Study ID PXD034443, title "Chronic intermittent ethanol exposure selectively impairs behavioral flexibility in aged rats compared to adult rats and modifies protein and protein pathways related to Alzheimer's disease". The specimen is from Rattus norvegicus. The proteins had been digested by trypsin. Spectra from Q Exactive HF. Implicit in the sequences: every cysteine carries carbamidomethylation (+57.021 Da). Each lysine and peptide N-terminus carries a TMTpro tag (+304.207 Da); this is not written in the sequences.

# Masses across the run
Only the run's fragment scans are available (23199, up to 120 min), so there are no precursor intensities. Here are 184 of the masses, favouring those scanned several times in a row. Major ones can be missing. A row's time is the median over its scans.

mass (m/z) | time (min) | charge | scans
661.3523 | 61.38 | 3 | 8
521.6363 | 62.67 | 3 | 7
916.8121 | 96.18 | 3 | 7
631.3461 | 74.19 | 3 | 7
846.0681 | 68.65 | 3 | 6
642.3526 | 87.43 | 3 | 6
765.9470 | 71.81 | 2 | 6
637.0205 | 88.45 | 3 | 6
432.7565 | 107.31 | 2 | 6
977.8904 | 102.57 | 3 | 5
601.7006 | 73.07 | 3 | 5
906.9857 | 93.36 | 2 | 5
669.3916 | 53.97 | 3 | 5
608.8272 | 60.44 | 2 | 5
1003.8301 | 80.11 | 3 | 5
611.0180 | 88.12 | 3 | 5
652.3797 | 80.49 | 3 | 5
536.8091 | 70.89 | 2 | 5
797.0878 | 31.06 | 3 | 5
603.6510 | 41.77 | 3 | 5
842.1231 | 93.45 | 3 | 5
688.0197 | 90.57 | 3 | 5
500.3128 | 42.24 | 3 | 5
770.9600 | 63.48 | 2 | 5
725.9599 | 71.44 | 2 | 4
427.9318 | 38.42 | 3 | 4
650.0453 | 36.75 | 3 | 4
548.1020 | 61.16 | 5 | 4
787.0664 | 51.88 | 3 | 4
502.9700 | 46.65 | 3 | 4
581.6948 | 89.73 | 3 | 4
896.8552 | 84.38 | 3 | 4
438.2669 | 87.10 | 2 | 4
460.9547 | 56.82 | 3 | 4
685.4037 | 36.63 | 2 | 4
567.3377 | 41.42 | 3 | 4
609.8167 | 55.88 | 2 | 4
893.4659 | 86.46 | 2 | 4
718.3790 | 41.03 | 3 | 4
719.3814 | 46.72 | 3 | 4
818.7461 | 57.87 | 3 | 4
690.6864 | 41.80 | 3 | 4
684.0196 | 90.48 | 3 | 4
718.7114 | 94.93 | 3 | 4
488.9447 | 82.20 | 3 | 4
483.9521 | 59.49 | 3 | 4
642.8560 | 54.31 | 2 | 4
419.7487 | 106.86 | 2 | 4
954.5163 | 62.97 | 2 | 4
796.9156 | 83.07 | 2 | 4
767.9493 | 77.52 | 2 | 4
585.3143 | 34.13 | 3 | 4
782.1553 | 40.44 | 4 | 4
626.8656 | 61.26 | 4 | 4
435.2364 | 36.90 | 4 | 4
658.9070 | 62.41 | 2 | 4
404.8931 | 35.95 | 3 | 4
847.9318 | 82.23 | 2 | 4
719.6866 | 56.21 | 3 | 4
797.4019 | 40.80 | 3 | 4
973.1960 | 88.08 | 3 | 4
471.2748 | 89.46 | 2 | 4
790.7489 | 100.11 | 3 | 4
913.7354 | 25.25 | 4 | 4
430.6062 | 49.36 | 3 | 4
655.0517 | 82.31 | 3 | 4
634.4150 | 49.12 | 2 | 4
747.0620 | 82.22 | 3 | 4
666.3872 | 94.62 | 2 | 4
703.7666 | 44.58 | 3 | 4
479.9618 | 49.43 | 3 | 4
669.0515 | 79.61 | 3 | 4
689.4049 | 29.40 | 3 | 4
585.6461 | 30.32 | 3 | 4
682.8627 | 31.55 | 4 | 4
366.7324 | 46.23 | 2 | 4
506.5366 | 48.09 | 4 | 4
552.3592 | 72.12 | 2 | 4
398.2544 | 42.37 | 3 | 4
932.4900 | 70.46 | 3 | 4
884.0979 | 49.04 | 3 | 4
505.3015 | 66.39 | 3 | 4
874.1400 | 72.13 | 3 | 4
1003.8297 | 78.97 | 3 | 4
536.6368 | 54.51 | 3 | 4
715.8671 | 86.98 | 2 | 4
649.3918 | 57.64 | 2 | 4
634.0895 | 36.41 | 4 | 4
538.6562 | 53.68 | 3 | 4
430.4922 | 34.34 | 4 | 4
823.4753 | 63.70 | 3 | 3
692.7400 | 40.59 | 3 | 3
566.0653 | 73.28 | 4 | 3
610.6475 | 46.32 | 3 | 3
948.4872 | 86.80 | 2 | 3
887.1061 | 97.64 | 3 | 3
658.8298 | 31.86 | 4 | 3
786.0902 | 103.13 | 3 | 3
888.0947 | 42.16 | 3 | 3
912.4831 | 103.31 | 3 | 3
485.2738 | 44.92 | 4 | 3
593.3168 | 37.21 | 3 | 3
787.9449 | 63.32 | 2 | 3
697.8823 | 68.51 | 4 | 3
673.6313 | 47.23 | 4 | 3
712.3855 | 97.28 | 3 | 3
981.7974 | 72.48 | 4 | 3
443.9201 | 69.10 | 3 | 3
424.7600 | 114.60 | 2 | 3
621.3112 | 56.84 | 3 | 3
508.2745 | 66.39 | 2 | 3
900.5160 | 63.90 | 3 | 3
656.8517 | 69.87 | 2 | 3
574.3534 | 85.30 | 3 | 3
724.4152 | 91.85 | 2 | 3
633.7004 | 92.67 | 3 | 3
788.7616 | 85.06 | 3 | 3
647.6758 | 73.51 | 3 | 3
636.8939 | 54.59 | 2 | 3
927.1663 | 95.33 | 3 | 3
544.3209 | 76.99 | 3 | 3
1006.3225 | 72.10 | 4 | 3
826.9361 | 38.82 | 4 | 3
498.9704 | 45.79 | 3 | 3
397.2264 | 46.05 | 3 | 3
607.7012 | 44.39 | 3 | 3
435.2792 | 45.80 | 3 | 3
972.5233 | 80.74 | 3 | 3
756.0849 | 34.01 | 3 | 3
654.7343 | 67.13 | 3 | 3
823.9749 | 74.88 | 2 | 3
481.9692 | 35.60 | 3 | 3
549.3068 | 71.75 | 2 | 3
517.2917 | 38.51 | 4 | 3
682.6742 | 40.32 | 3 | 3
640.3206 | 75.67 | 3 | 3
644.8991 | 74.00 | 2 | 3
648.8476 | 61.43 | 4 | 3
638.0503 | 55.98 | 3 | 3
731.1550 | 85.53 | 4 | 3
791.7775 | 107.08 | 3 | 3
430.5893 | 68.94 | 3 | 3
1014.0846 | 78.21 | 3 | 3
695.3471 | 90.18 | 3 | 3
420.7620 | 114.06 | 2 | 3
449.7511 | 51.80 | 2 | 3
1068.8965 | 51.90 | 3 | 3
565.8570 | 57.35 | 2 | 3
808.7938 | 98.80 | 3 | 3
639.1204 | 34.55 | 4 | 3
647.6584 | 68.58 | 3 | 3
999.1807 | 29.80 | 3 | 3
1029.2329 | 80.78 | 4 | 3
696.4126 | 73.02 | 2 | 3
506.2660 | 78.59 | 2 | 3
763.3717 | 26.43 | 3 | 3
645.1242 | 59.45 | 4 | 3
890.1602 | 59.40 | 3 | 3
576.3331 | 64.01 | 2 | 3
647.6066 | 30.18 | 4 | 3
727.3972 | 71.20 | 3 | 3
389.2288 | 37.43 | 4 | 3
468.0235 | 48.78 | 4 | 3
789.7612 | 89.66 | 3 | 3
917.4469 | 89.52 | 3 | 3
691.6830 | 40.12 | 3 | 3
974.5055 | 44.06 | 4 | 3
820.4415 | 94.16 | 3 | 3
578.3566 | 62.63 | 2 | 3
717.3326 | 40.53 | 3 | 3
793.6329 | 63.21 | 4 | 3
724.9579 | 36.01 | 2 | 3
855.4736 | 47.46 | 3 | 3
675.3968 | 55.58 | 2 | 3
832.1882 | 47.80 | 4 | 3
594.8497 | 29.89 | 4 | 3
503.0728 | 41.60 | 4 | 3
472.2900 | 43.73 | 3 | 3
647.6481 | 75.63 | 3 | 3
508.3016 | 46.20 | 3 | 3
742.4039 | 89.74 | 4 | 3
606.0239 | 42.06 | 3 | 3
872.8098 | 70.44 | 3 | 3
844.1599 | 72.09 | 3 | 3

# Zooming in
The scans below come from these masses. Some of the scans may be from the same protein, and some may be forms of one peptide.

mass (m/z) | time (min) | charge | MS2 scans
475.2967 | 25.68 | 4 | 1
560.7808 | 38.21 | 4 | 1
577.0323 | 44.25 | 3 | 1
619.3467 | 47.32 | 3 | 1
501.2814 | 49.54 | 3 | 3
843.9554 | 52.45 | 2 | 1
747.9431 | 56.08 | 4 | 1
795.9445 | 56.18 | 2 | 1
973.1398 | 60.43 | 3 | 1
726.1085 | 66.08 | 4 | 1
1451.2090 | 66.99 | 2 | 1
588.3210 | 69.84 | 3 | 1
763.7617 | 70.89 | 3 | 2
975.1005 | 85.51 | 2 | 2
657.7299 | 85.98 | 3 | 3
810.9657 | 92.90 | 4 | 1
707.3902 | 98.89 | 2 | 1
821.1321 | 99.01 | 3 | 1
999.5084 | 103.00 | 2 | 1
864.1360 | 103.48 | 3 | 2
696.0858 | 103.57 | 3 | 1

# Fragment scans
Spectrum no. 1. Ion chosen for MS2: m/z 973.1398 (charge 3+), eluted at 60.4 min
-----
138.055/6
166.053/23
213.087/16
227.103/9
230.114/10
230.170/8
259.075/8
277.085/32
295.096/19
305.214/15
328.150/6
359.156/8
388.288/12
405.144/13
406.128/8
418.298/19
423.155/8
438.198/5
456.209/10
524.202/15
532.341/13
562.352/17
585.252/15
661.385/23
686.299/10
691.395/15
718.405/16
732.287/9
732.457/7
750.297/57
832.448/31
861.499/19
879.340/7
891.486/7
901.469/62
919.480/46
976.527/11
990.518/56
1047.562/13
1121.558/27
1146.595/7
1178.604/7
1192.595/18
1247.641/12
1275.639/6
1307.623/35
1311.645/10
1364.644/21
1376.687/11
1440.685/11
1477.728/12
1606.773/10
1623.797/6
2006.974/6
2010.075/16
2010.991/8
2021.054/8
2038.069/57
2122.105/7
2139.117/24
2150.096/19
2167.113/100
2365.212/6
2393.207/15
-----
Fragment assignments: y1 = 166.053 | y2 = 295.096 | y3 = 423.155 | y4 = 524.202 | y6 = 750.297 | y7 = 879.340 | y8 = 1311.645 | y9 = 1440.685 | b1 = 418.298 | b2 = 532.341 | b3 = 661.385 | b4 = 718.405 | b5 = 832.448 | b6 = 919.480 | b7 = 990.518 | b8 = 1121.558 | b9 = 1192.595 | b10 = 1307.623 | b11 = 1364.644 | b12 = 1477.728 | b13 = 1606.773 | b20²⁺ = 1376.687 | y2-H2O = 277.085 | y3-CH4SO = 359.156 | y3-H2O = 405.144 | y3-NH3 = 406.128 | y6-CH4SO = 686.299 | y6-H2O = 732.287 | y8-CH4SO = 1247.641 | b6-H2O = 901.469 | b14-H2O = 2021.054 | b15-H2O = 2150.096 | a6 = 891.486 | int(EP) = 227.103 | int(TQ) = 230.114 | int(PET) = 328.150 | int(PETQ) = 456.209 | int(EK) = 562.352 | int(PETQE) = 585.252 | int(EKE) = 691.395 | int(GIEK) = 732.457 | cleaved tag = 305.214
Putative peptide: LNEGNSAMAN[Deamidated]GIEKEPETQEM[Oxidation] - confident, 99%
Protein: Septin-9 (Septin9, Q9QZR6)

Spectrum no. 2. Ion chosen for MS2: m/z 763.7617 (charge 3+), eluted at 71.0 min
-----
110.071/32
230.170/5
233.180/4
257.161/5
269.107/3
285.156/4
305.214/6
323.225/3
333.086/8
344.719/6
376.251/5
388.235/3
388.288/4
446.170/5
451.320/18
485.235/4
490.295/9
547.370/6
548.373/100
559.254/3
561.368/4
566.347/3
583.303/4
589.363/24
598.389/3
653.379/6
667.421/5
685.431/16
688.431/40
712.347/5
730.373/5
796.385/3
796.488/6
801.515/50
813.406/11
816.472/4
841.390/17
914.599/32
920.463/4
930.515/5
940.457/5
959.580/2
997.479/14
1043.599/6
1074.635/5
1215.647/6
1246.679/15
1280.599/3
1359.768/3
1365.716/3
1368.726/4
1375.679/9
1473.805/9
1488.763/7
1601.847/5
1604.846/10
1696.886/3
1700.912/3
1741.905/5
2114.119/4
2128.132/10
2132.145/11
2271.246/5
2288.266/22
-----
Fragment assignments: y1 = 451.320 | y2 = 548.373 | y3 = 685.431 | y4 = 816.472 | y5 = 930.515 | y6 = 1043.599 | y8 = 1215.647 | y9 = 1375.679 | y10 = 1488.763 | y11 = 1601.847 | y12 = 1700.912 | b1 = 376.251 | b2 = 490.295 | b3 = 589.363 | b4 = 688.431 | b5 = 801.515 | b6 = 914.599 | b7 = 1074.635 | b9 = 1246.679 | b10 = 1359.768 | b11 = 1473.805 | b12 = 1604.846 | b13 = 1741.905 | y3-H2O = 667.421 | a3 = 561.368 | int(MH) = 269.107 | int(CGD) = 333.086 | int(LCGD) = 446.170 | imm(H) = 110.071 | cleaved tag = 305.214
Putative peptide: ANVVLLCGDLNMHPK - confident, 99%
Protein: Sphingomyelin phosphodiesterase 2 (Smpd2, Q9ET64)

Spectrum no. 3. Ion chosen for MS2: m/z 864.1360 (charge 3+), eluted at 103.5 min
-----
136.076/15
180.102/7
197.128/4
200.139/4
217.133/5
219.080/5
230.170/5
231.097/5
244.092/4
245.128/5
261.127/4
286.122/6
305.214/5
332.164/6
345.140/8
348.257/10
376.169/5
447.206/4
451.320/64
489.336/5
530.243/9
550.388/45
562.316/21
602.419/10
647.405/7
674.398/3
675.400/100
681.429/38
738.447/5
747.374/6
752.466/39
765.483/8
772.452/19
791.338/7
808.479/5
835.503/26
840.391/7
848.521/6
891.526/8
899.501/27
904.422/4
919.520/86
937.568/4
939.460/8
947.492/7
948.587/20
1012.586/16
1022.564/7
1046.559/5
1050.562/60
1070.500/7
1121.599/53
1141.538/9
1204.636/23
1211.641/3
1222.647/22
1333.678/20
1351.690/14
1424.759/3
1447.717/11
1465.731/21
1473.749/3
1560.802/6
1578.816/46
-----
Fragment assignments: y1 = 451.320 | y2 = 550.388 | y3 = 681.429 | y4 = 752.466 | y5 = 899.501 | y6 = 1012.586 | b2 = 562.316 | b3 = 675.400 | b4 = 772.452 | b5 = 919.520 | b6 = 1050.562 | b7 = 1121.599 | b8 = 1222.647 | b9 = 1351.690 | b10 = 1465.731 | b11 = 1578.816 | y5-CH4SO = 835.503 | y6-CH4SO = 948.587 | b8-H2O = 1204.636 | b9-H2O = 1333.678 | b10-H2O = 1447.717 | b11-H2O = 1560.802 | a3 = 647.405 | a5 = 891.526 | a6 = 1022.564 | int(PF-CO) = 217.133 | int(M[Oxidation]A) = 219.080 | int(TE) = 231.097 | int(EN) = 244.092 | int(PF) = 245.128 | int(IM[Oxidation]) = 261.127 | int(IM[Oxidation]A) = 332.164 | int(TEN) = 345.140 | int(PFM) = 376.169 | int(PFMA) = 447.206 | cleaved tag = 305.214
Putative peptide: QELPFMATENIIM[Oxidation]AMVK - confident, 99%
Protein: Adenylosuccinate lyase (Adsl, A6HSY1)
Another precursor seems to contribute: M[Oxidation]GMEAVMALLEATPDTPACVVSLSGNQSVR, charge 4, m/z 864.43; its peaks: y7 = 747.374 | b5 = 840.391 | b6 = 939.460 | y9 = 947.492 | y10 = 1046.559 | b7 = 1070.500 | b8 = 1141.538 | y14 = 1473.749

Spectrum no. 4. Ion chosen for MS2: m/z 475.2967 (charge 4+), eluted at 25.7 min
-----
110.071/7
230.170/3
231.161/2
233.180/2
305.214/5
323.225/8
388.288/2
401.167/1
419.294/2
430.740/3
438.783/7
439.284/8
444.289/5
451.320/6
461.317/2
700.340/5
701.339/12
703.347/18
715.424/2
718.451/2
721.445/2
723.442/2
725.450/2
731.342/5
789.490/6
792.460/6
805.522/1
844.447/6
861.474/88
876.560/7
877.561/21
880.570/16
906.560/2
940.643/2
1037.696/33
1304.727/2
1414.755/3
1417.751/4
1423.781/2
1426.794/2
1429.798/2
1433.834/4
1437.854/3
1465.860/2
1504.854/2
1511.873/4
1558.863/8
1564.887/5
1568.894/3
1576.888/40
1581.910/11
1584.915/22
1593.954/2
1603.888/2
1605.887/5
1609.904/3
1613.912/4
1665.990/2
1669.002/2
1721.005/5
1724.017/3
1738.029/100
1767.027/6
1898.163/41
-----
Fragment assignments: y1 = 451.320 | y3 = 940.643 | y4 = 1037.696 | y8 = 1437.854 | b1 = 461.317 | b1²⁺ = 231.161 | b5 = 861.474 | b5-NH3 = 844.447 | b8-H2O²⁺ = 715.424 | precursor = 1898.163 | int(PSTD) = 401.167 | cleaved tag = 305.214
Putative peptide: RPSTDPGKK - confident, 98%
Protein: TOX high mobility group box family member 2 (Tox2, Q76IQ7)

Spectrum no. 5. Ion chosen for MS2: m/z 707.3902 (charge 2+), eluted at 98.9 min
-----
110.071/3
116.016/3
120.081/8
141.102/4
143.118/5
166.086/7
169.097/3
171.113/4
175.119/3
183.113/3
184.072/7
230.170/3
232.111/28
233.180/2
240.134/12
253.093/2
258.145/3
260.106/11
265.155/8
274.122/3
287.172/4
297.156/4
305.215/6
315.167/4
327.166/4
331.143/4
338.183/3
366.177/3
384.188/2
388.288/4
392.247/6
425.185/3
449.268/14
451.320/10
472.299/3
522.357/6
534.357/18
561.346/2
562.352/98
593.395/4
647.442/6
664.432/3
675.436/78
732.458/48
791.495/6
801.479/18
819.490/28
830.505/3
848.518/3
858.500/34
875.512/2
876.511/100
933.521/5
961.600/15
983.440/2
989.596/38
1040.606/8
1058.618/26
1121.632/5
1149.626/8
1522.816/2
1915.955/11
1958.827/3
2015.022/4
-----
Fragment assignments: y1 = 166.086 | y2 = 265.155 | y3 = 425.185 | b1 = 392.247 | b2 = 449.268 | b3 = 562.352 | b4 = 675.436 | b5 = 732.458 | b6 = 819.490 | b7 = 876.511 | b8 = 989.596 | b9 = 1149.626 | b6-H2O = 801.479 | b7-H2O = 858.500 | a3 = 534.357 | a4 = 647.442 | a6 = 791.495 | a7 = 848.518 | a8 = 961.600 | a9 = 1121.632 | int(GI-CO) = 143.118 | int(GI) = 171.113 | int(CV-CO) = 232.111 | int(IGS-H2O) = 240.134 | int(IGS) = 258.145 | int(CV) = 260.106 | int(LC) = 274.122 | int(IGSG) = 315.167 | int(GLC) = 331.143 | imm(F) = 120.081 | cleaved tag = 305.215
Putative peptide: SGIIGSGLCVF - confident, 99%
Protein: Sphingomyelin phosphodiesterase 2 (Smpd2, Q9ET64)

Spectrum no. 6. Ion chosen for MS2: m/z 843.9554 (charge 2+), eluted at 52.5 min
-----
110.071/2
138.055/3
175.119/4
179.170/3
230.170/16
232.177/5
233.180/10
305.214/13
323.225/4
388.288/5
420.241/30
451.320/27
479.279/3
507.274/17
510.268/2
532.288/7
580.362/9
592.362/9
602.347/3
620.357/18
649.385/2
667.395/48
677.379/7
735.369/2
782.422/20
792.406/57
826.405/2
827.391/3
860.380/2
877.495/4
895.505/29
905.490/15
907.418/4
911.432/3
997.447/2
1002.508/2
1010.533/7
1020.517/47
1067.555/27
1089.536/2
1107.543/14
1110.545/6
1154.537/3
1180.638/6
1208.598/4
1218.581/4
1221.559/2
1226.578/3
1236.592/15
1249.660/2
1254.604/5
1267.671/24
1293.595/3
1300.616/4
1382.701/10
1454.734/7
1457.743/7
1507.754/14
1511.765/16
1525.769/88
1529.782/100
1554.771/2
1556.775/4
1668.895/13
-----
Fragment assignments: y1 = 451.320 | y2 = 580.362 | y3 = 667.395 | y4 = 782.422 | y5 = 895.505 | y6 = 1010.533 | y7 = 1067.555 | y8 = 1180.638 | y9 = 1267.671 | b1 = 420.241 | b2 = 507.274 | b3 = 620.357 | b4 = 677.379 | b5 = 792.406 | b6 = 905.490 | b7 = 1020.517 | b8 = 1107.543 | b9 = 1236.592 | y3-H2O = 649.385 | y5-H2O = 877.495 | y9-H2O = 1249.660 | b3-H2O = 602.347 | b7-H2O = 1002.508 | b8-H2O = 1089.536 | b9-H2O = 1218.581 | a2 = 479.279 | a3 = 592.362 | a9 = 1208.598 | cleaved tag = 305.214
Putative peptide: DSIGDIDSEK - confident, 99%
Protein: DDHD domain containing 2 (Ddhd2, D3ZJ91)

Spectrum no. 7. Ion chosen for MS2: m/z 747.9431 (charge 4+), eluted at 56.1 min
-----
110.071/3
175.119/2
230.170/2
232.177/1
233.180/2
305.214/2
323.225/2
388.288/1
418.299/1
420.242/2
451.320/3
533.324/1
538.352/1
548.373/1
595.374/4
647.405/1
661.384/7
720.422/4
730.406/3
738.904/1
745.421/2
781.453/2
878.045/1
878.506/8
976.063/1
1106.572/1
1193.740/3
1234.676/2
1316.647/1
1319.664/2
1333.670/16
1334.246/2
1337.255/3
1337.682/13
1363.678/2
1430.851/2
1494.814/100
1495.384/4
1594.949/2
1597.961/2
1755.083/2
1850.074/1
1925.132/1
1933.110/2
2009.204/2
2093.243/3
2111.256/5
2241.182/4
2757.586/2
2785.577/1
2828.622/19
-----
Fragment assignments: y1 = 451.320 | y2 = 538.352 | y3 = 595.374 | y4 = 781.453 | y5 = 878.506 | y9 = 1234.676 | b1 = 418.299 | b5 = 1193.740 | b7 = 1755.083 | b7²⁺ = 878.045 | b11 = 2111.256 | b11-H2O = 2093.243 | cleaved tag = 305.214
Putative peptide: IKEVDEKPASTPWGSK - fairly confident, 90%
Protein: Actin-related protein 2/3 complex subunit 1A (Arpc1a, Q99PD4)

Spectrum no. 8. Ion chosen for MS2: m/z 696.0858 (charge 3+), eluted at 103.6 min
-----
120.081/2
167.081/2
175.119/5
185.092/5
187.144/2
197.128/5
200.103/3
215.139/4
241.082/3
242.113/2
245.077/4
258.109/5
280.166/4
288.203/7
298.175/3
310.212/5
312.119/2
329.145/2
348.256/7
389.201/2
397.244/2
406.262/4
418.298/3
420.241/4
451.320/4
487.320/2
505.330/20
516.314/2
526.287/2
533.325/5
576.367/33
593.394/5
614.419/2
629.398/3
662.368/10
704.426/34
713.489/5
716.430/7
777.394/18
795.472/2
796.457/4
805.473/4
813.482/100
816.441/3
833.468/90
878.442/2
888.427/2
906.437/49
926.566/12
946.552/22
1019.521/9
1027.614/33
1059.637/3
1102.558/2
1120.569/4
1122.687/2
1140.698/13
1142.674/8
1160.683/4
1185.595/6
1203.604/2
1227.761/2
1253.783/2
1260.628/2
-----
Fragment assignments: y1 = 175.119 | y2 = 288.203 | y4 = 516.314 | y5 = 629.398 | y6 = 716.430 | y7 = 813.482 | y8 = 926.566 | y9 = 1027.614 | y10 = 1140.698 | y11 = 1253.783 | b1 = 406.262 | b2 = 505.330 | b3 = 576.367 | b4 = 704.426 | b5 = 833.468 | b6 = 946.552 | b7 = 1059.637 | b8 = 1160.683 | y7-H2O = 795.472 | y7-NH3 = 796.457 | y10-H2O = 1122.687 | b2-H2O = 487.320 | b5-NH3 = 816.441 | b8-H2O = 1142.674 | a5 = 805.473 | int(PS-H2O) = 167.081 | int(PS) = 185.092 | int(LT-CO) = 187.144 | int(LT-H2O) = 197.128 | int(AQ) = 200.103 | int(LT) = 215.139 | int(QE) = 258.109 | int(LPS-H2O) = 280.166 | int(LPS) = 298.175 | int(AQE) = 329.145 | int(PSLV) = 397.244 | int(PSLVE) = 526.287
Putative peptide: TVAQELLTLPSLVELR - confident, 99%
Protein: ATP-binding cassette sub-family A member 7 (Abca7, Q7TNJ2)

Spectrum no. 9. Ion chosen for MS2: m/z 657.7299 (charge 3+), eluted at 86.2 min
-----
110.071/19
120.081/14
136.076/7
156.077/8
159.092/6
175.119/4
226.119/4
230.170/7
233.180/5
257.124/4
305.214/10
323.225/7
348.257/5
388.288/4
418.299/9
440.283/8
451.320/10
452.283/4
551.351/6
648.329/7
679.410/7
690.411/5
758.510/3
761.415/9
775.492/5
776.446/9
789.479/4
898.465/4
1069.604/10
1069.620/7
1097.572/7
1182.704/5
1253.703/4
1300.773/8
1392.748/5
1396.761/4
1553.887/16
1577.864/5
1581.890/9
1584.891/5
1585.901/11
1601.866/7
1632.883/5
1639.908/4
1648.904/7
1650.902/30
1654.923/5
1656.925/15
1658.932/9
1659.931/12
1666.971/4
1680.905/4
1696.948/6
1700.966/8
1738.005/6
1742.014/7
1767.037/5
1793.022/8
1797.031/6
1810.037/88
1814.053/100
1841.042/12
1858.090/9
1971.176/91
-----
Fragment assignments: y7 = 1069.620 | y8 = 1182.704 | y13 = 1553.887 | b1 = 418.299 | b5 = 690.411 | b6 = 789.479 | b10 = 1253.703 | precursor = 1971.176 | cleaved tag = 305.214
Putative peptide: LGGSAVISLEGKPL, carrying a sodium ion in place of a proton (+21.982 Da) at an undetermined site - tentative, 40%; other - tentative, 60%
Protein: Cofilin-1 (Cfl1, P45592), if the peptide is right

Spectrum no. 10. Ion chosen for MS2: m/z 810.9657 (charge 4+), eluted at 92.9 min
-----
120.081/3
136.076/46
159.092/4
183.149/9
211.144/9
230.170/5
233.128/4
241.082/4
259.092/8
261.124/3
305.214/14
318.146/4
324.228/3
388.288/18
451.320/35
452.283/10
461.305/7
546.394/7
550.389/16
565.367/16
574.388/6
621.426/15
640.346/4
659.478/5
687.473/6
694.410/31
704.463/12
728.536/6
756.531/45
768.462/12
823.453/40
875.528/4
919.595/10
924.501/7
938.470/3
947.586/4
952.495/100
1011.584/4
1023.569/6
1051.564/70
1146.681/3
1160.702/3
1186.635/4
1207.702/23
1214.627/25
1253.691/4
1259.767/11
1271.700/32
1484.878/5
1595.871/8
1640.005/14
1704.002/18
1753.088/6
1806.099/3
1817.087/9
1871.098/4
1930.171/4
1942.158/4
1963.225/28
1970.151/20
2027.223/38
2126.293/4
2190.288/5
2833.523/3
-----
Fragment assignments: y1 = 451.320 | y2 = 550.389 | y3 = 621.426 | y4 = 768.462 | y7 = 1011.584 | y9 = 1271.700 | y10 = 1704.002 | y11 = 1817.087 | y12 = 1930.171 | y13 = 2027.223 | y14 = 2190.288 | b1 = 452.283 | b2 = 565.367 | b3 = 694.410 | b4 = 823.453 | b5 = 952.495 | b6 = 1051.564 | b7 = 1214.627 | b11 = 1970.151 | y4-CH4SO = 704.463 | y7-CH4SO = 947.586 | y9-CH4SO = 1207.702 | y9-H2O = 1253.691 | y10-CH4SO = 1640.005 | y11-CH4SO = 1753.088 | y13-CH4SO = 1963.225 | y14-CH4SO = 2126.293 | a5 = 924.501 | a6 = 1023.569 | a7 = 1186.635 | a11 = 1942.158 | int(PL-CO) = 183.149 | int(PL) = 211.144 | int(YP-CO) = 233.128 | int(EE-H2O) = 241.082 | int(EE) = 259.092 | int(YP) = 261.124 | int(PYG) = 318.146 | int(PLL) = 324.228 | int(LK) = 546.394 | int(LLK) = 659.478 | int(PLLK) = 756.531 | imm(F) = 120.081 | imm(Y) = 136.076 | cleaved tag = 305.214
Putative peptide: FLEEEVYPLLKPYGSVM[Oxidation]AVK - confident, 99%
Protein: Adenylosuccinate lyase (Adsl, A6HSY1)

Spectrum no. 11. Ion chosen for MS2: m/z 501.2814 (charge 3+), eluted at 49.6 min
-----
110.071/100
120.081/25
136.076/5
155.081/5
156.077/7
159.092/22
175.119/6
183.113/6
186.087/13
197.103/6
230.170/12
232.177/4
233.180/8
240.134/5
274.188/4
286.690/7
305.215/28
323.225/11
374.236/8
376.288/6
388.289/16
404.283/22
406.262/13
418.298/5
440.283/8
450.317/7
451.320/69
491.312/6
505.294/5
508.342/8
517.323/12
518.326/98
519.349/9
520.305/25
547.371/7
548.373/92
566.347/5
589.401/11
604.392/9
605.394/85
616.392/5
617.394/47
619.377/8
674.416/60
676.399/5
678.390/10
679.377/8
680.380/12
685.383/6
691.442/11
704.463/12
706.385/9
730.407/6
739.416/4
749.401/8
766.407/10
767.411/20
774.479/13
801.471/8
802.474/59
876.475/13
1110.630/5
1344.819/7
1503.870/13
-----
Fragment assignments: no assignments
Putative peptide: no confident match

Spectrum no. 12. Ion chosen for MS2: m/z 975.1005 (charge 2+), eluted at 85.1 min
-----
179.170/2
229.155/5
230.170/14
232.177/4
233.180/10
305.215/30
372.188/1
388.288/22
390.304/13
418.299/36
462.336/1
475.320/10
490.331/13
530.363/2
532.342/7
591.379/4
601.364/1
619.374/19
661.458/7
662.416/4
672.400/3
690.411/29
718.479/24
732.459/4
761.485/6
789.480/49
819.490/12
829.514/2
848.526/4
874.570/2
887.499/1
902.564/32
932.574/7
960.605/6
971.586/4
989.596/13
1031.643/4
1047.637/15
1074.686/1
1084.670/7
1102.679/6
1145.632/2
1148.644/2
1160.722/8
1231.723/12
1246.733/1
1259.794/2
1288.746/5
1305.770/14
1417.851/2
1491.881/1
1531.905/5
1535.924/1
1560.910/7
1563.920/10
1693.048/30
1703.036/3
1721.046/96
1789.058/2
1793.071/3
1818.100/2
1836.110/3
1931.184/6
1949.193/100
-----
Fragment assignments: y2 = 229.155 | y3 = 661.458 | y4 = 718.479 | y6 = 960.605 | y7 = 1047.637 | y8 = 1160.722 | y9 = 1259.794 | y11 = 1417.851 | y13 = 1531.905 | b1 = 418.299 | b2 = 475.320 | b3 = 532.342 | b4 = 619.374 | b5 = 690.411 | b6 = 789.480 | b7 = 902.564 | b8 = 989.596 | b9 = 1102.679 | b10 = 1231.723 | b11 = 1288.746 | b12 = 1721.046 | b13 = 1818.100 | y5-H2O = 829.514 | b4-H2O = 601.364 | b5-H2O = 672.400 | b8-H2O = 971.586 | b9-H2O = 1084.670 | b12-H2O = 1703.036 | a1 = 390.304 | a4 = 591.379 | a5 = 662.416 | a6 = 761.485 | a7 = 874.570 | a9 = 1074.686 | a12 = 1693.048 | precursor = 1949.193 | int(GK-CO) = 462.336 | int(GK) = 490.331 | int(KP) = 530.363 | int(LEGK) = 732.459 | cleaved tag = 305.215
Putative peptide: LGGSAVISLEGKPL - confident, 99%
Protein: Cofilin-1 (Cfl1, P45592)

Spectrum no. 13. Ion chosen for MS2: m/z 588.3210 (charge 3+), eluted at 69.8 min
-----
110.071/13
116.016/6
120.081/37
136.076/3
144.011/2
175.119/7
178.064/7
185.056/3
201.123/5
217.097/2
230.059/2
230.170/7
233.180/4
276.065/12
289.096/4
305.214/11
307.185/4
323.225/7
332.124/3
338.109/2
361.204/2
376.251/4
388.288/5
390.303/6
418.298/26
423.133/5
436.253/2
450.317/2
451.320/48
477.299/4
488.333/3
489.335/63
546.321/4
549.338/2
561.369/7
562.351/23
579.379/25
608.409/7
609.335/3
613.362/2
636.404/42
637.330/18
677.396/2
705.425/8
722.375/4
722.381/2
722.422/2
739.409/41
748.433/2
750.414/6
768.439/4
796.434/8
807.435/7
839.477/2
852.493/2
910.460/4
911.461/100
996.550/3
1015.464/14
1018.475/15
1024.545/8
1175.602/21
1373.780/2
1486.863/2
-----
Fragment assignments: y1 = 451.320 | y2 = 579.379 | y3 = 739.409 | y4 = 852.493 | b1 = 418.298 | b2 = 489.335 | b3 = 636.404 | b4 = 796.434 | b5 = 911.461 | b6 = 1024.545 | y2-H2O = 561.369 | y2-NH3 = 562.351 | y3-NH3 = 722.381 | a1 = 390.303 | a3 = 608.409 | a4 = 768.439 | a6 = 996.550 | int(CD) = 276.065 | int(CQ) = 289.096 | int(FCD) = 423.133 | imm(F) = 120.081 | cleaved tag = 305.214
Putative peptide: LAFCDICQK - confident, 99%
Protein: RAF proto-oncogene serine/threonine-protein kinase (Raf1, P11345)

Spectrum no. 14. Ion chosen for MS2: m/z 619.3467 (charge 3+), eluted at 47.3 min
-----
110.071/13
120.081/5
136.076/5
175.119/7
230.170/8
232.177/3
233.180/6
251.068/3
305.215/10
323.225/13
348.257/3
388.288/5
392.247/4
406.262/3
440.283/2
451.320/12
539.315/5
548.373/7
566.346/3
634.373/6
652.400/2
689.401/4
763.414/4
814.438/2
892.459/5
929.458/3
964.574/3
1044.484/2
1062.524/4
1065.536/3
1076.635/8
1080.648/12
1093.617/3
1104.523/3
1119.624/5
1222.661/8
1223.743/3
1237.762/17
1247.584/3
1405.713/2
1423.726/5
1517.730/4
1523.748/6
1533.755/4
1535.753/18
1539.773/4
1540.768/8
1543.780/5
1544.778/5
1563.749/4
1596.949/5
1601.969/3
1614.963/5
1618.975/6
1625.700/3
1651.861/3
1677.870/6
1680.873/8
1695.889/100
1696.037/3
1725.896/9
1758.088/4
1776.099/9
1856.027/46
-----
Fragment assignments: y1 = 451.320 | y2 = 566.346 | y5 = 964.574 | y6 = 1093.617 | y7 = 1222.661 | b1 = 406.262 | b3 = 634.373 | b4 = 763.414 | b5 = 892.459 | b9 = 1405.713 | precursor = 1856.027 | cleaved tag = 305.215
Putative peptide: TIDEELERDK - fairly confident, 90%
Protein: Thioredoxin-related transmembrane protein 2 (Tmx2, Q5XIK2)

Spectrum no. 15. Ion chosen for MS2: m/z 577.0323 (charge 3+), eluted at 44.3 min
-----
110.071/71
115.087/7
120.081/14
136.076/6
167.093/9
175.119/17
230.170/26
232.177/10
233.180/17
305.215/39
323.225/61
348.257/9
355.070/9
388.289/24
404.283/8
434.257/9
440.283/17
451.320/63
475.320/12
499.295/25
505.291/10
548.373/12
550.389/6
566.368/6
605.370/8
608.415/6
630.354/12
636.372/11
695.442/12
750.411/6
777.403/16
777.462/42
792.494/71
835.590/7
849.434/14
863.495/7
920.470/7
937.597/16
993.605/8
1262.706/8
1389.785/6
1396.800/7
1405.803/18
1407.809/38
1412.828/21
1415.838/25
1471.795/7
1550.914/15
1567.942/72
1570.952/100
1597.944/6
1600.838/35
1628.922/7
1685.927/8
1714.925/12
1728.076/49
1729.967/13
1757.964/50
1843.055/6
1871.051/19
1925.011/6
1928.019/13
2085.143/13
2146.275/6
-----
Fragment assignments: y1 = 451.320 | y3 = 695.442 | y4 = 792.494 | b1 = 434.257 | b2 = 505.291 | b3 = 937.597 | imm(F) = 120.081 | cleaved tag = 305.215
Putative peptide: EAKPPFK - confident, 98%
Protein: RCG45278, isoform CRA_a (Jcad, A6K9F8)

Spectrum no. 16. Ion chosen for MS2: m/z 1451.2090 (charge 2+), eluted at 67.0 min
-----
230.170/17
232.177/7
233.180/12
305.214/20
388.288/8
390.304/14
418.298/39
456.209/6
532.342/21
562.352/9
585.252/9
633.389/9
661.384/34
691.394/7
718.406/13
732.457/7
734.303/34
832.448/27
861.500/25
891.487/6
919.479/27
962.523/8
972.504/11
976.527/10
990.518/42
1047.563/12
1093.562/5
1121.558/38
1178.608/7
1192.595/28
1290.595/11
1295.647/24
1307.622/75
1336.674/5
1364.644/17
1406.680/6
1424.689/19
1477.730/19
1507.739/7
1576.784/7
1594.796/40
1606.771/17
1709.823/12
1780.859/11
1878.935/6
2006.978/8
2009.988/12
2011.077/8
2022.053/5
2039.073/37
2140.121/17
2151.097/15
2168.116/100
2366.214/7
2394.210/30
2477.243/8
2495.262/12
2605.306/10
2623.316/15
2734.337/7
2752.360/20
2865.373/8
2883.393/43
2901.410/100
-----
Against scan 1, the neutral mass is about 15.99 Da lighter. Recurring here: scan 1's b6, b7, b8, b9, b10, b11, b12 and b13. Moved by the same mass: that scan's y6 to 734.303, y8 to 1295.647, y9 to 1424.689.
Fragment assignments: y6 = 734.303 | y8 = 1295.647 | y9 = 1424.689 | y11 = 1594.796 | y12 = 1709.823 | y13 = 1780.859 | b1 = 418.298 | b2 = 532.342 | b3 = 661.384 | b4 = 718.406 | b5 = 832.448 | b6 = 919.479 | b7 = 990.518 | b8 = 1121.558 | b9 = 1192.595 | b10 = 1307.622 | b11 = 1364.644 | b12 = 1477.730 | b13 = 1606.771 | b14 = 2039.073 | b15 = 2168.116 | b17 = 2394.210 | b18 = 2495.262 | b19 = 2623.316 | b20 = 2752.360 | y9-H2O = 1406.680 | y11-H2O = 1576.784 | b7-H2O = 972.504 | b10-NH3 = 1290.595 | b14-NH3 = 2022.053 | b15-NH3 = 2151.097 | b18-H2O = 2477.243 | b19-H2O = 2605.306 | b20-H2O = 2734.337 | a1 = 390.304 | a3 = 633.389 | a6 = 891.487 | a7 = 962.523 | a8 = 1093.562 | a14 = 2011.077 | a15 = 2140.121 | a17 = 2366.214 | precursor = 2901.410 | int(PETQ) = 456.209 | int(EK) = 562.352 | int(PETQE) = 585.252 | int(EKE) = 691.394 | int(GIEK) = 732.457 | cleaved tag = 305.214
Putative peptide: LNEGNSAMAN[Deamidated]GIEKEPETQEM - confident, 99%
Protein: Septin-9 (Septin9, Q9QZR6)

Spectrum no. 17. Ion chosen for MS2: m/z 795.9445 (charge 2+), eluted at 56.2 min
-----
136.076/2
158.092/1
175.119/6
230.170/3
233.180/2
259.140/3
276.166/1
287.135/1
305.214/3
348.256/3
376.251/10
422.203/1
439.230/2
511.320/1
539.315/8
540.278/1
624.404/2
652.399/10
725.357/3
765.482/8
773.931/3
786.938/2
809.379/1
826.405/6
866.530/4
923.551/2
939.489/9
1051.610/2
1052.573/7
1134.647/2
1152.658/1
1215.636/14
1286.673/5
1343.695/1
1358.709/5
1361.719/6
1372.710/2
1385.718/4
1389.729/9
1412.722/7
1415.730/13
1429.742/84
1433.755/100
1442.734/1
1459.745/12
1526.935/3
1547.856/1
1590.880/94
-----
Fragment assignments: y1 = 175.119 | y2 = 276.166 | y3 = 439.230 | y4 = 540.278 | y6 = 725.357 | y7 = 826.405 | y8 = 939.489 | y9 = 1052.573 | y10 = 1215.636 | b1 = 376.251 | b2 = 539.315 | b3 = 652.399 | b4 = 765.482 | b5 = 866.530 | b6 = 923.551 | b7 = 1051.610 | b8 = 1152.658 | y1-NH3 = 158.092 | y2-NH3 = 259.140 | y3-NH3 = 422.203 | y7-NH3 = 809.379 | b8-H2O = 1134.647 | a1 = 348.256 | a2 = 511.320 | a3 = 624.404 | precursor-H2O²⁺ = 786.938 | precursor = 1590.880 | int(TGQ) = 287.135 | imm(Y) = 136.076 | cleaved tag = 305.214
Putative peptide: AYIITGQTYTR - confident, 99%
Protein: Adenylosuccinate lyase (Adsl, A6HSY1)

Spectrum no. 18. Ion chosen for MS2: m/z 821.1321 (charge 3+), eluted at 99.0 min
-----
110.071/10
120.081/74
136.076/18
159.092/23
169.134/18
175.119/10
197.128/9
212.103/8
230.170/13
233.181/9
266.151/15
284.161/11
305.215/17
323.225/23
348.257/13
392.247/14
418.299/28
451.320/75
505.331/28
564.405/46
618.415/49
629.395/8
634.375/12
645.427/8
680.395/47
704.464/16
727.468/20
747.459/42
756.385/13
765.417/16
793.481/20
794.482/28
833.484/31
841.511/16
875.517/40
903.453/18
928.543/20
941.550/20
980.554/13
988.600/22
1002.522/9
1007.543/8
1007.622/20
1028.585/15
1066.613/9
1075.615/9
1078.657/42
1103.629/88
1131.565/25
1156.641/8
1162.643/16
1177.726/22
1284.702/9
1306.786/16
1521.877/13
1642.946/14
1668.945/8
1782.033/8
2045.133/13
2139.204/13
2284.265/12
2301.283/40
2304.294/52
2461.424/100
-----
Fragment assignments: y1 = 451.320 | y2 = 564.405 | y3 = 727.468 | y4 = 841.511 | y5 = 928.543 | y6 = 1075.615 | y7 = 1162.643 | b1 = 392.247 | b2 = 505.331 | b3 = 618.415 | b4 = 747.459 | b5 = 875.517 | b6 = 988.600 | b7 = 1103.629 | int(PVS-H2O) = 266.151 | int(PVS) = 284.161 | imm(F) = 120.081 | imm(Y) = 136.076 | cleaved tag = 305.215
Putative peptide: SIIEQLDPVSFSNYLK - confident, 99%
Protein: Protein MEMO1 (Memo1, Q4QQR9)

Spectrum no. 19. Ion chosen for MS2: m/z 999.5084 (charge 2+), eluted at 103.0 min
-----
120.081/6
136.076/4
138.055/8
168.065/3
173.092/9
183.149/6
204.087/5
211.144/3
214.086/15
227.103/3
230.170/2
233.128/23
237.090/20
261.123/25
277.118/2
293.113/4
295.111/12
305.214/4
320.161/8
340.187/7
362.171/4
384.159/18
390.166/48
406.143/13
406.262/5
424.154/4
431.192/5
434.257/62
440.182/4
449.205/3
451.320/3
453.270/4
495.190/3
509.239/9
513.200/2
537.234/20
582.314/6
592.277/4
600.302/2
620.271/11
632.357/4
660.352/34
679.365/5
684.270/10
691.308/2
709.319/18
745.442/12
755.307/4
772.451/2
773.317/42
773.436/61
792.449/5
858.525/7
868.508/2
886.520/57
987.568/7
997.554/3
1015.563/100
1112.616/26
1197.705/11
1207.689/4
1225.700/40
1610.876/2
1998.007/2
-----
Fragment assignments: y2 = 237.090 | y3 = 384.159 | y4 = 513.200 | y6 = 773.317 | b1 = 434.257 | b3 = 660.352 | b4 = 773.436 | b5 = 886.520 | b6 = 1015.563 | b7 = 1112.616 | b8 = 1225.700 | y2-CH4SO = 173.092 | y3-CH4SO = 320.161 | y4-CH4SO = 449.205 | y4-H2O = 495.190 | y6-CH4SO = 709.319 | y6-H2O = 755.307 | b5-H2O = 868.508 | b6-H2O = 997.554 | b8-H2O = 1207.689 | a1 = 406.262 | a3 = 632.357 | a4 = 745.442 | a5 = 858.525 | a6 = 987.568 | a8 = 1197.705 | precursor = 1998.007 | int(PI-CO) = 183.149 | int(PI) = 211.144 | int(PE) = 227.103 | int(PY-CO) = 233.128 | int(PY) = 261.123 | int(EF) = 277.118 | int(YE) = 293.113 | int(FM[Oxidation]) = 295.111 | int(PEL) = 340.187 | int(PYE) = 390.166 | int(EFM[Oxidation]-H2O) = 406.143 | int(EFM[Oxidation]) = 424.154 | int(YEF) = 440.182 | int(PELL) = 453.270 | int(PYEF) = 537.234 | int(PELLE) = 582.314 | int(PIPYE) = 600.302 | int(PELLEP) = 679.365 | int(PYEFM[Oxidation]) = 684.270 | imm(F) = 120.081 | imm(Y) = 136.076 | cleaved tag = 305.214
Putative peptide: EPELLEPIPYEFM[Oxidation]A - confident, 99%
Protein: Large ribosomal subunit protein eL21 (Rpl21, P20280)

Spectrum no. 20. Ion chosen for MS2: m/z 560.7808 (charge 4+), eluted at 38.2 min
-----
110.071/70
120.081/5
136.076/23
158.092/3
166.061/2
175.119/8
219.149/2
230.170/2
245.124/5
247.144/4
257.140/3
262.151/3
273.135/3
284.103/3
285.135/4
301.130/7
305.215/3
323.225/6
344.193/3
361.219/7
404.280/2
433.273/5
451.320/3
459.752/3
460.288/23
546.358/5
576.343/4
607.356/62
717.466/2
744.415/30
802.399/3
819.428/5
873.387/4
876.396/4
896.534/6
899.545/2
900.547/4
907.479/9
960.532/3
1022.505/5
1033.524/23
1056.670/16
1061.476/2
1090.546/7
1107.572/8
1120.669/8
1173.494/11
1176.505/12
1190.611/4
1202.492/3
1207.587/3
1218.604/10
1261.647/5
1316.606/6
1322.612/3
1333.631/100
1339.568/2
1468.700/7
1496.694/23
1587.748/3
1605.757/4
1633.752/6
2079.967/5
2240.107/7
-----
Fragment assignments: y1 = 175.119 | y2 = 262.151 | y3 = 361.219 | y4 = 460.288 | y5 = 607.356 | y6 = 744.415 | y7 = 907.479 | y8 = 1022.505 | y10 = 1207.587 | y11 = 1322.612 | b2 = 576.343 | b4 = 819.428 | b5²⁺ = 459.752 | b6 = 1033.524 | b7 = 1090.546 | b8 = 1218.604 | b9 = 1333.631 | b10 = 1496.694 | b11 = 1633.752 | y1-NH3 = 158.092 | y2-NH3 = 245.124 | y3-NH3 = 344.193 | b4-NH3 = 802.399 | b9-NH3 = 1316.606 | a8 = 1190.611 | a10 = 1468.700 | a11 = 1605.757 | precursor = 2240.107 | int(FV-CO) = 219.149 | int(FV) = 247.144 | int(HF-CO) = 257.140 | int(YH-CO) = 273.135 | int(HF) = 285.135 | int(YH) = 301.130 | imm(H) = 110.071 | imm(F) = 120.081 | imm(Y) = 136.076 | cleaved tag = 305.215
Putative peptide: RDNEVDGQDYHFVVSR - confident, 99%
Protein: Disks large homolog 3 (Dlg3, Q62936)

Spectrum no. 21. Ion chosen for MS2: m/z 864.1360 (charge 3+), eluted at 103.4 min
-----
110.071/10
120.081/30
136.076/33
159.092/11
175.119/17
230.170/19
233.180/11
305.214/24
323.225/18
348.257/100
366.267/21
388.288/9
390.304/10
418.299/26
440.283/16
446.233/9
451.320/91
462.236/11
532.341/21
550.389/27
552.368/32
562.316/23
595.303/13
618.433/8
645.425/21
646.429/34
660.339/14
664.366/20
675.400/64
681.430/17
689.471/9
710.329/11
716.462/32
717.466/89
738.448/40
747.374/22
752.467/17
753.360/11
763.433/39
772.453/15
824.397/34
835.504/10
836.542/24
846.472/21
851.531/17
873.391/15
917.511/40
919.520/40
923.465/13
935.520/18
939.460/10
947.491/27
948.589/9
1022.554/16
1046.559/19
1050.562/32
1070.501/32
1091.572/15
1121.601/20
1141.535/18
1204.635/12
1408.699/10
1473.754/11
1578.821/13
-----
Same precursor as scan 3 and at about the same time. Shared peaks include scan 3's b5, b6, b7, b11, y1, y2, y3 and y4.
Fragment assignments: y1 = 451.320 | y2 = 550.389 | y3 = 681.430 | y4 = 752.467 | b2 = 562.316 | b3 = 675.400 | b4 = 772.453 | b5 = 919.520 | b6 = 1050.562 | b7 = 1121.601 | b11 = 1578.821 | y5-CH4SO = 835.504 | y6-CH4SO = 948.589 | b8-H2O = 1204.635 | imm(F) = 120.081 | cleaved tag = 305.214
Putative peptide: QELPFMATENIIM[Oxidation]AMVK - confident, 99%
Protein: Adenylosuccinate lyase (Adsl, A6HSY1)
Another precursor seems to contribute: M[Oxidation]GMEAVMALLEATPDTPACVVSLSGNQSVR, charge 4, m/z 864.43; its peaks: y1 = 175.119 | y6 = 660.339 | y7 = 747.374 | b6 = 939.460 | y9 = 947.491 | y10 = 1046.559 | b7 = 1070.501 | b8 = 1141.535 | y14 = 1473.754

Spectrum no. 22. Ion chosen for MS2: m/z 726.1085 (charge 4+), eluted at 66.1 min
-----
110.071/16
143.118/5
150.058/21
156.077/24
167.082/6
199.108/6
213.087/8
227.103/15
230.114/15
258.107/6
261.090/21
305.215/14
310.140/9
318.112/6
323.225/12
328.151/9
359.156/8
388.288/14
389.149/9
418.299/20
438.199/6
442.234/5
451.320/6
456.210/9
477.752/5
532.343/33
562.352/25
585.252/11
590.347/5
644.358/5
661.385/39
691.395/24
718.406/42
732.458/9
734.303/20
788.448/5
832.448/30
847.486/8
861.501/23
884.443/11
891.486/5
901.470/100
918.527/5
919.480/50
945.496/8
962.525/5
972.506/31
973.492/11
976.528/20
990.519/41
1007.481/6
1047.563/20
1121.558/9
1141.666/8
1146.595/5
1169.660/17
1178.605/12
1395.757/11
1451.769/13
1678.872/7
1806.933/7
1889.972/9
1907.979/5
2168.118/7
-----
Same neutral mass as scan 16, at another charge. Shared peaks include scan 16's b3, b4, b5, b6, b7, b8, b15 and y6.
Fragment assignments: y1 = 150.058 | y6 = 734.303 | b1 = 418.299 | b2 = 532.343 | b3 = 661.385 | b4 = 718.406 | b5 = 832.448 | b6 = 919.480 | b7 = 990.519 | b8 = 1121.558 | b15 = 2168.118 | y2-H2O = 261.090 | y3-H2O = 389.149 | b3-NH3 = 644.358 | b6-H2O = 901.470 | b7-H2O = 972.506 | b7-NH3 = 973.492 | a6 = 891.486 | a7 = 962.525 | int(EP-CO) = 199.108 | int(EP) = 227.103 | int(TQ) = 230.114 | int(QE) = 258.107 | int(PET-H2O) = 310.140 | int(MAN[Deamidated]) = 318.112 | int(PET) = 328.151 | int(ETQ) = 359.156 | int(PETQ) = 456.210 | int(EK) = 562.352 | int(PETQE) = 585.252 | int(EKE) = 691.395 | int(GIEK) = 732.458 | int(EKEP) = 788.448 | cleaved tag = 305.215
Putative peptide: LNEGNSAMAN[Deamidated]GIEKEPETQEM - fairly confident, 90%
Protein: Septin-9 (Septin9, Q9QZR6)

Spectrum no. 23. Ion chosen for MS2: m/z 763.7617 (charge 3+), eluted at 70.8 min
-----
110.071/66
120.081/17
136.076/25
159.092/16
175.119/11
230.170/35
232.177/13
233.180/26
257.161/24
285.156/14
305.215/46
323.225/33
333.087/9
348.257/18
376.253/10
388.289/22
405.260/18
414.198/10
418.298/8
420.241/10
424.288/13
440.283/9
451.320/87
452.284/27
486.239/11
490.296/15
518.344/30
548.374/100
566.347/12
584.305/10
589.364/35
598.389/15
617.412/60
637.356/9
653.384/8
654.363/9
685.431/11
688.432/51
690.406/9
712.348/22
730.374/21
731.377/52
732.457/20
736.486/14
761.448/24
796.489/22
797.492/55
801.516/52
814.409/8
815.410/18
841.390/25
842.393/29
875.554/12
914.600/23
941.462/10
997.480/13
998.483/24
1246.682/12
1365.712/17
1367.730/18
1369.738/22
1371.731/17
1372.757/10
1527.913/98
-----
Same precursor as scan 2 and at about the same time. Recurring here: scan 2's b3, b4, b5, b6, b9, y1, y2 and y3.
Fragment assignments: y1 = 451.320 | y2 = 548.374 | y3 = 685.431 | b1 = 376.253 | b2 = 490.296 | b3 = 589.364 | b4 = 688.432 | b5 = 801.516 | b6 = 914.600 | b9 = 1246.682 | a1 = 348.257 | int(CGD) = 333.087 | imm(H) = 110.071 | cleaved tag = 305.215
Putative peptide: ANVVLLCGDLNMHPK - confident, 99%
Protein: Sphingomyelin phosphodiesterase 2 (Smpd2, Q9ET64)

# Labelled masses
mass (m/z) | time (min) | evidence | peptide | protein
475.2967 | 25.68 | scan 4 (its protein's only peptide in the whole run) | RPSTDPGKK | Tox2 (rests on one peptide)
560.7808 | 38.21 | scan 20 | RDNEVDGQDYHFVVSR | Dlg3
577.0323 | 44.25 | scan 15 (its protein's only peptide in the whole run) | EAKPPFK | Jcad (rests on one peptide)
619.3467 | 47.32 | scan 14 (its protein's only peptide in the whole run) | TIDEELERDK | Tmx2 (rests on one peptide)
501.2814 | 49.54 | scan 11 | unknown | -
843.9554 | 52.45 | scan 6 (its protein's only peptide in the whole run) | DSIGDIDSEK | Ddhd2 (rests on one peptide)
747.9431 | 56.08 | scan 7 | IKEVDEKPASTPWGSK | Arpc1a
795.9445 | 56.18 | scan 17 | AYIITGQTYTR | Adsl
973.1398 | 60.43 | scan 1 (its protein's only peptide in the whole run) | LNEGNSAMAN[Deamidated]GIEKEPETQEM[Oxidation] | Septin9 (rests on one peptide)
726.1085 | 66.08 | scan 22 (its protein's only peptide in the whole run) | LNEGNSAMAN[Deamidated]GIEKEPETQEM | Septin9 (rests on one peptide)
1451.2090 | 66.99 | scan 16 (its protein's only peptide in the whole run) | LNEGNSAMAN[Deamidated]GIEKEPETQEM | Septin9 (rests on one peptide)
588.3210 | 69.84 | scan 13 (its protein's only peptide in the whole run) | LAFCDICQK | Raf1 (rests on one peptide)
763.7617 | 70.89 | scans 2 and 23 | ANVVLLCGDLNMHPK | Smpd2
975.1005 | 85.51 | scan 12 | LGGSAVISLEGKPL | Cfl1
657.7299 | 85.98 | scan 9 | LGGSAVISLEGKPL + a sodium ion in place of a proton (+21.982 Da) (site open) (only a guess) | Cfl1, if the peptide is right
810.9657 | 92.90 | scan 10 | FLEEEVYPLLKPYGSVM[Oxidation]AVK | Adsl
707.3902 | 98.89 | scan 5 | SGIIGSGLCVF | Smpd2
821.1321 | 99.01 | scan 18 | SIIEQLDPVSFSNYLK | Memo1
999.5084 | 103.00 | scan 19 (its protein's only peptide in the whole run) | EPELLEPIPYEFM[Oxidation]A | Rpl21 (rests on one peptide)
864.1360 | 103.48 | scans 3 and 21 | QELPFMATENIIM[Oxidation]AMVK | Adsl
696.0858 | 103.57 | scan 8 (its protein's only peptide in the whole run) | TVAQELLTLPSLVELR | Abca7 (rests on one peptide)

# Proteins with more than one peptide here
- Scans 2, 5 and 23: 2 peptides of Sphingomyelin phosphodiesterase 2 (Smpd2, Q9ET64). These scans cover residues 75-85 and 170-184 of its 422 residues.
- Scans 3, 10, 17 and 21: 3 peptides of Adenylosuccinate lyase (Adsl, A6HSY1). These scans cover residues 235-245, 375-391 and 460-479 of its 484 residues.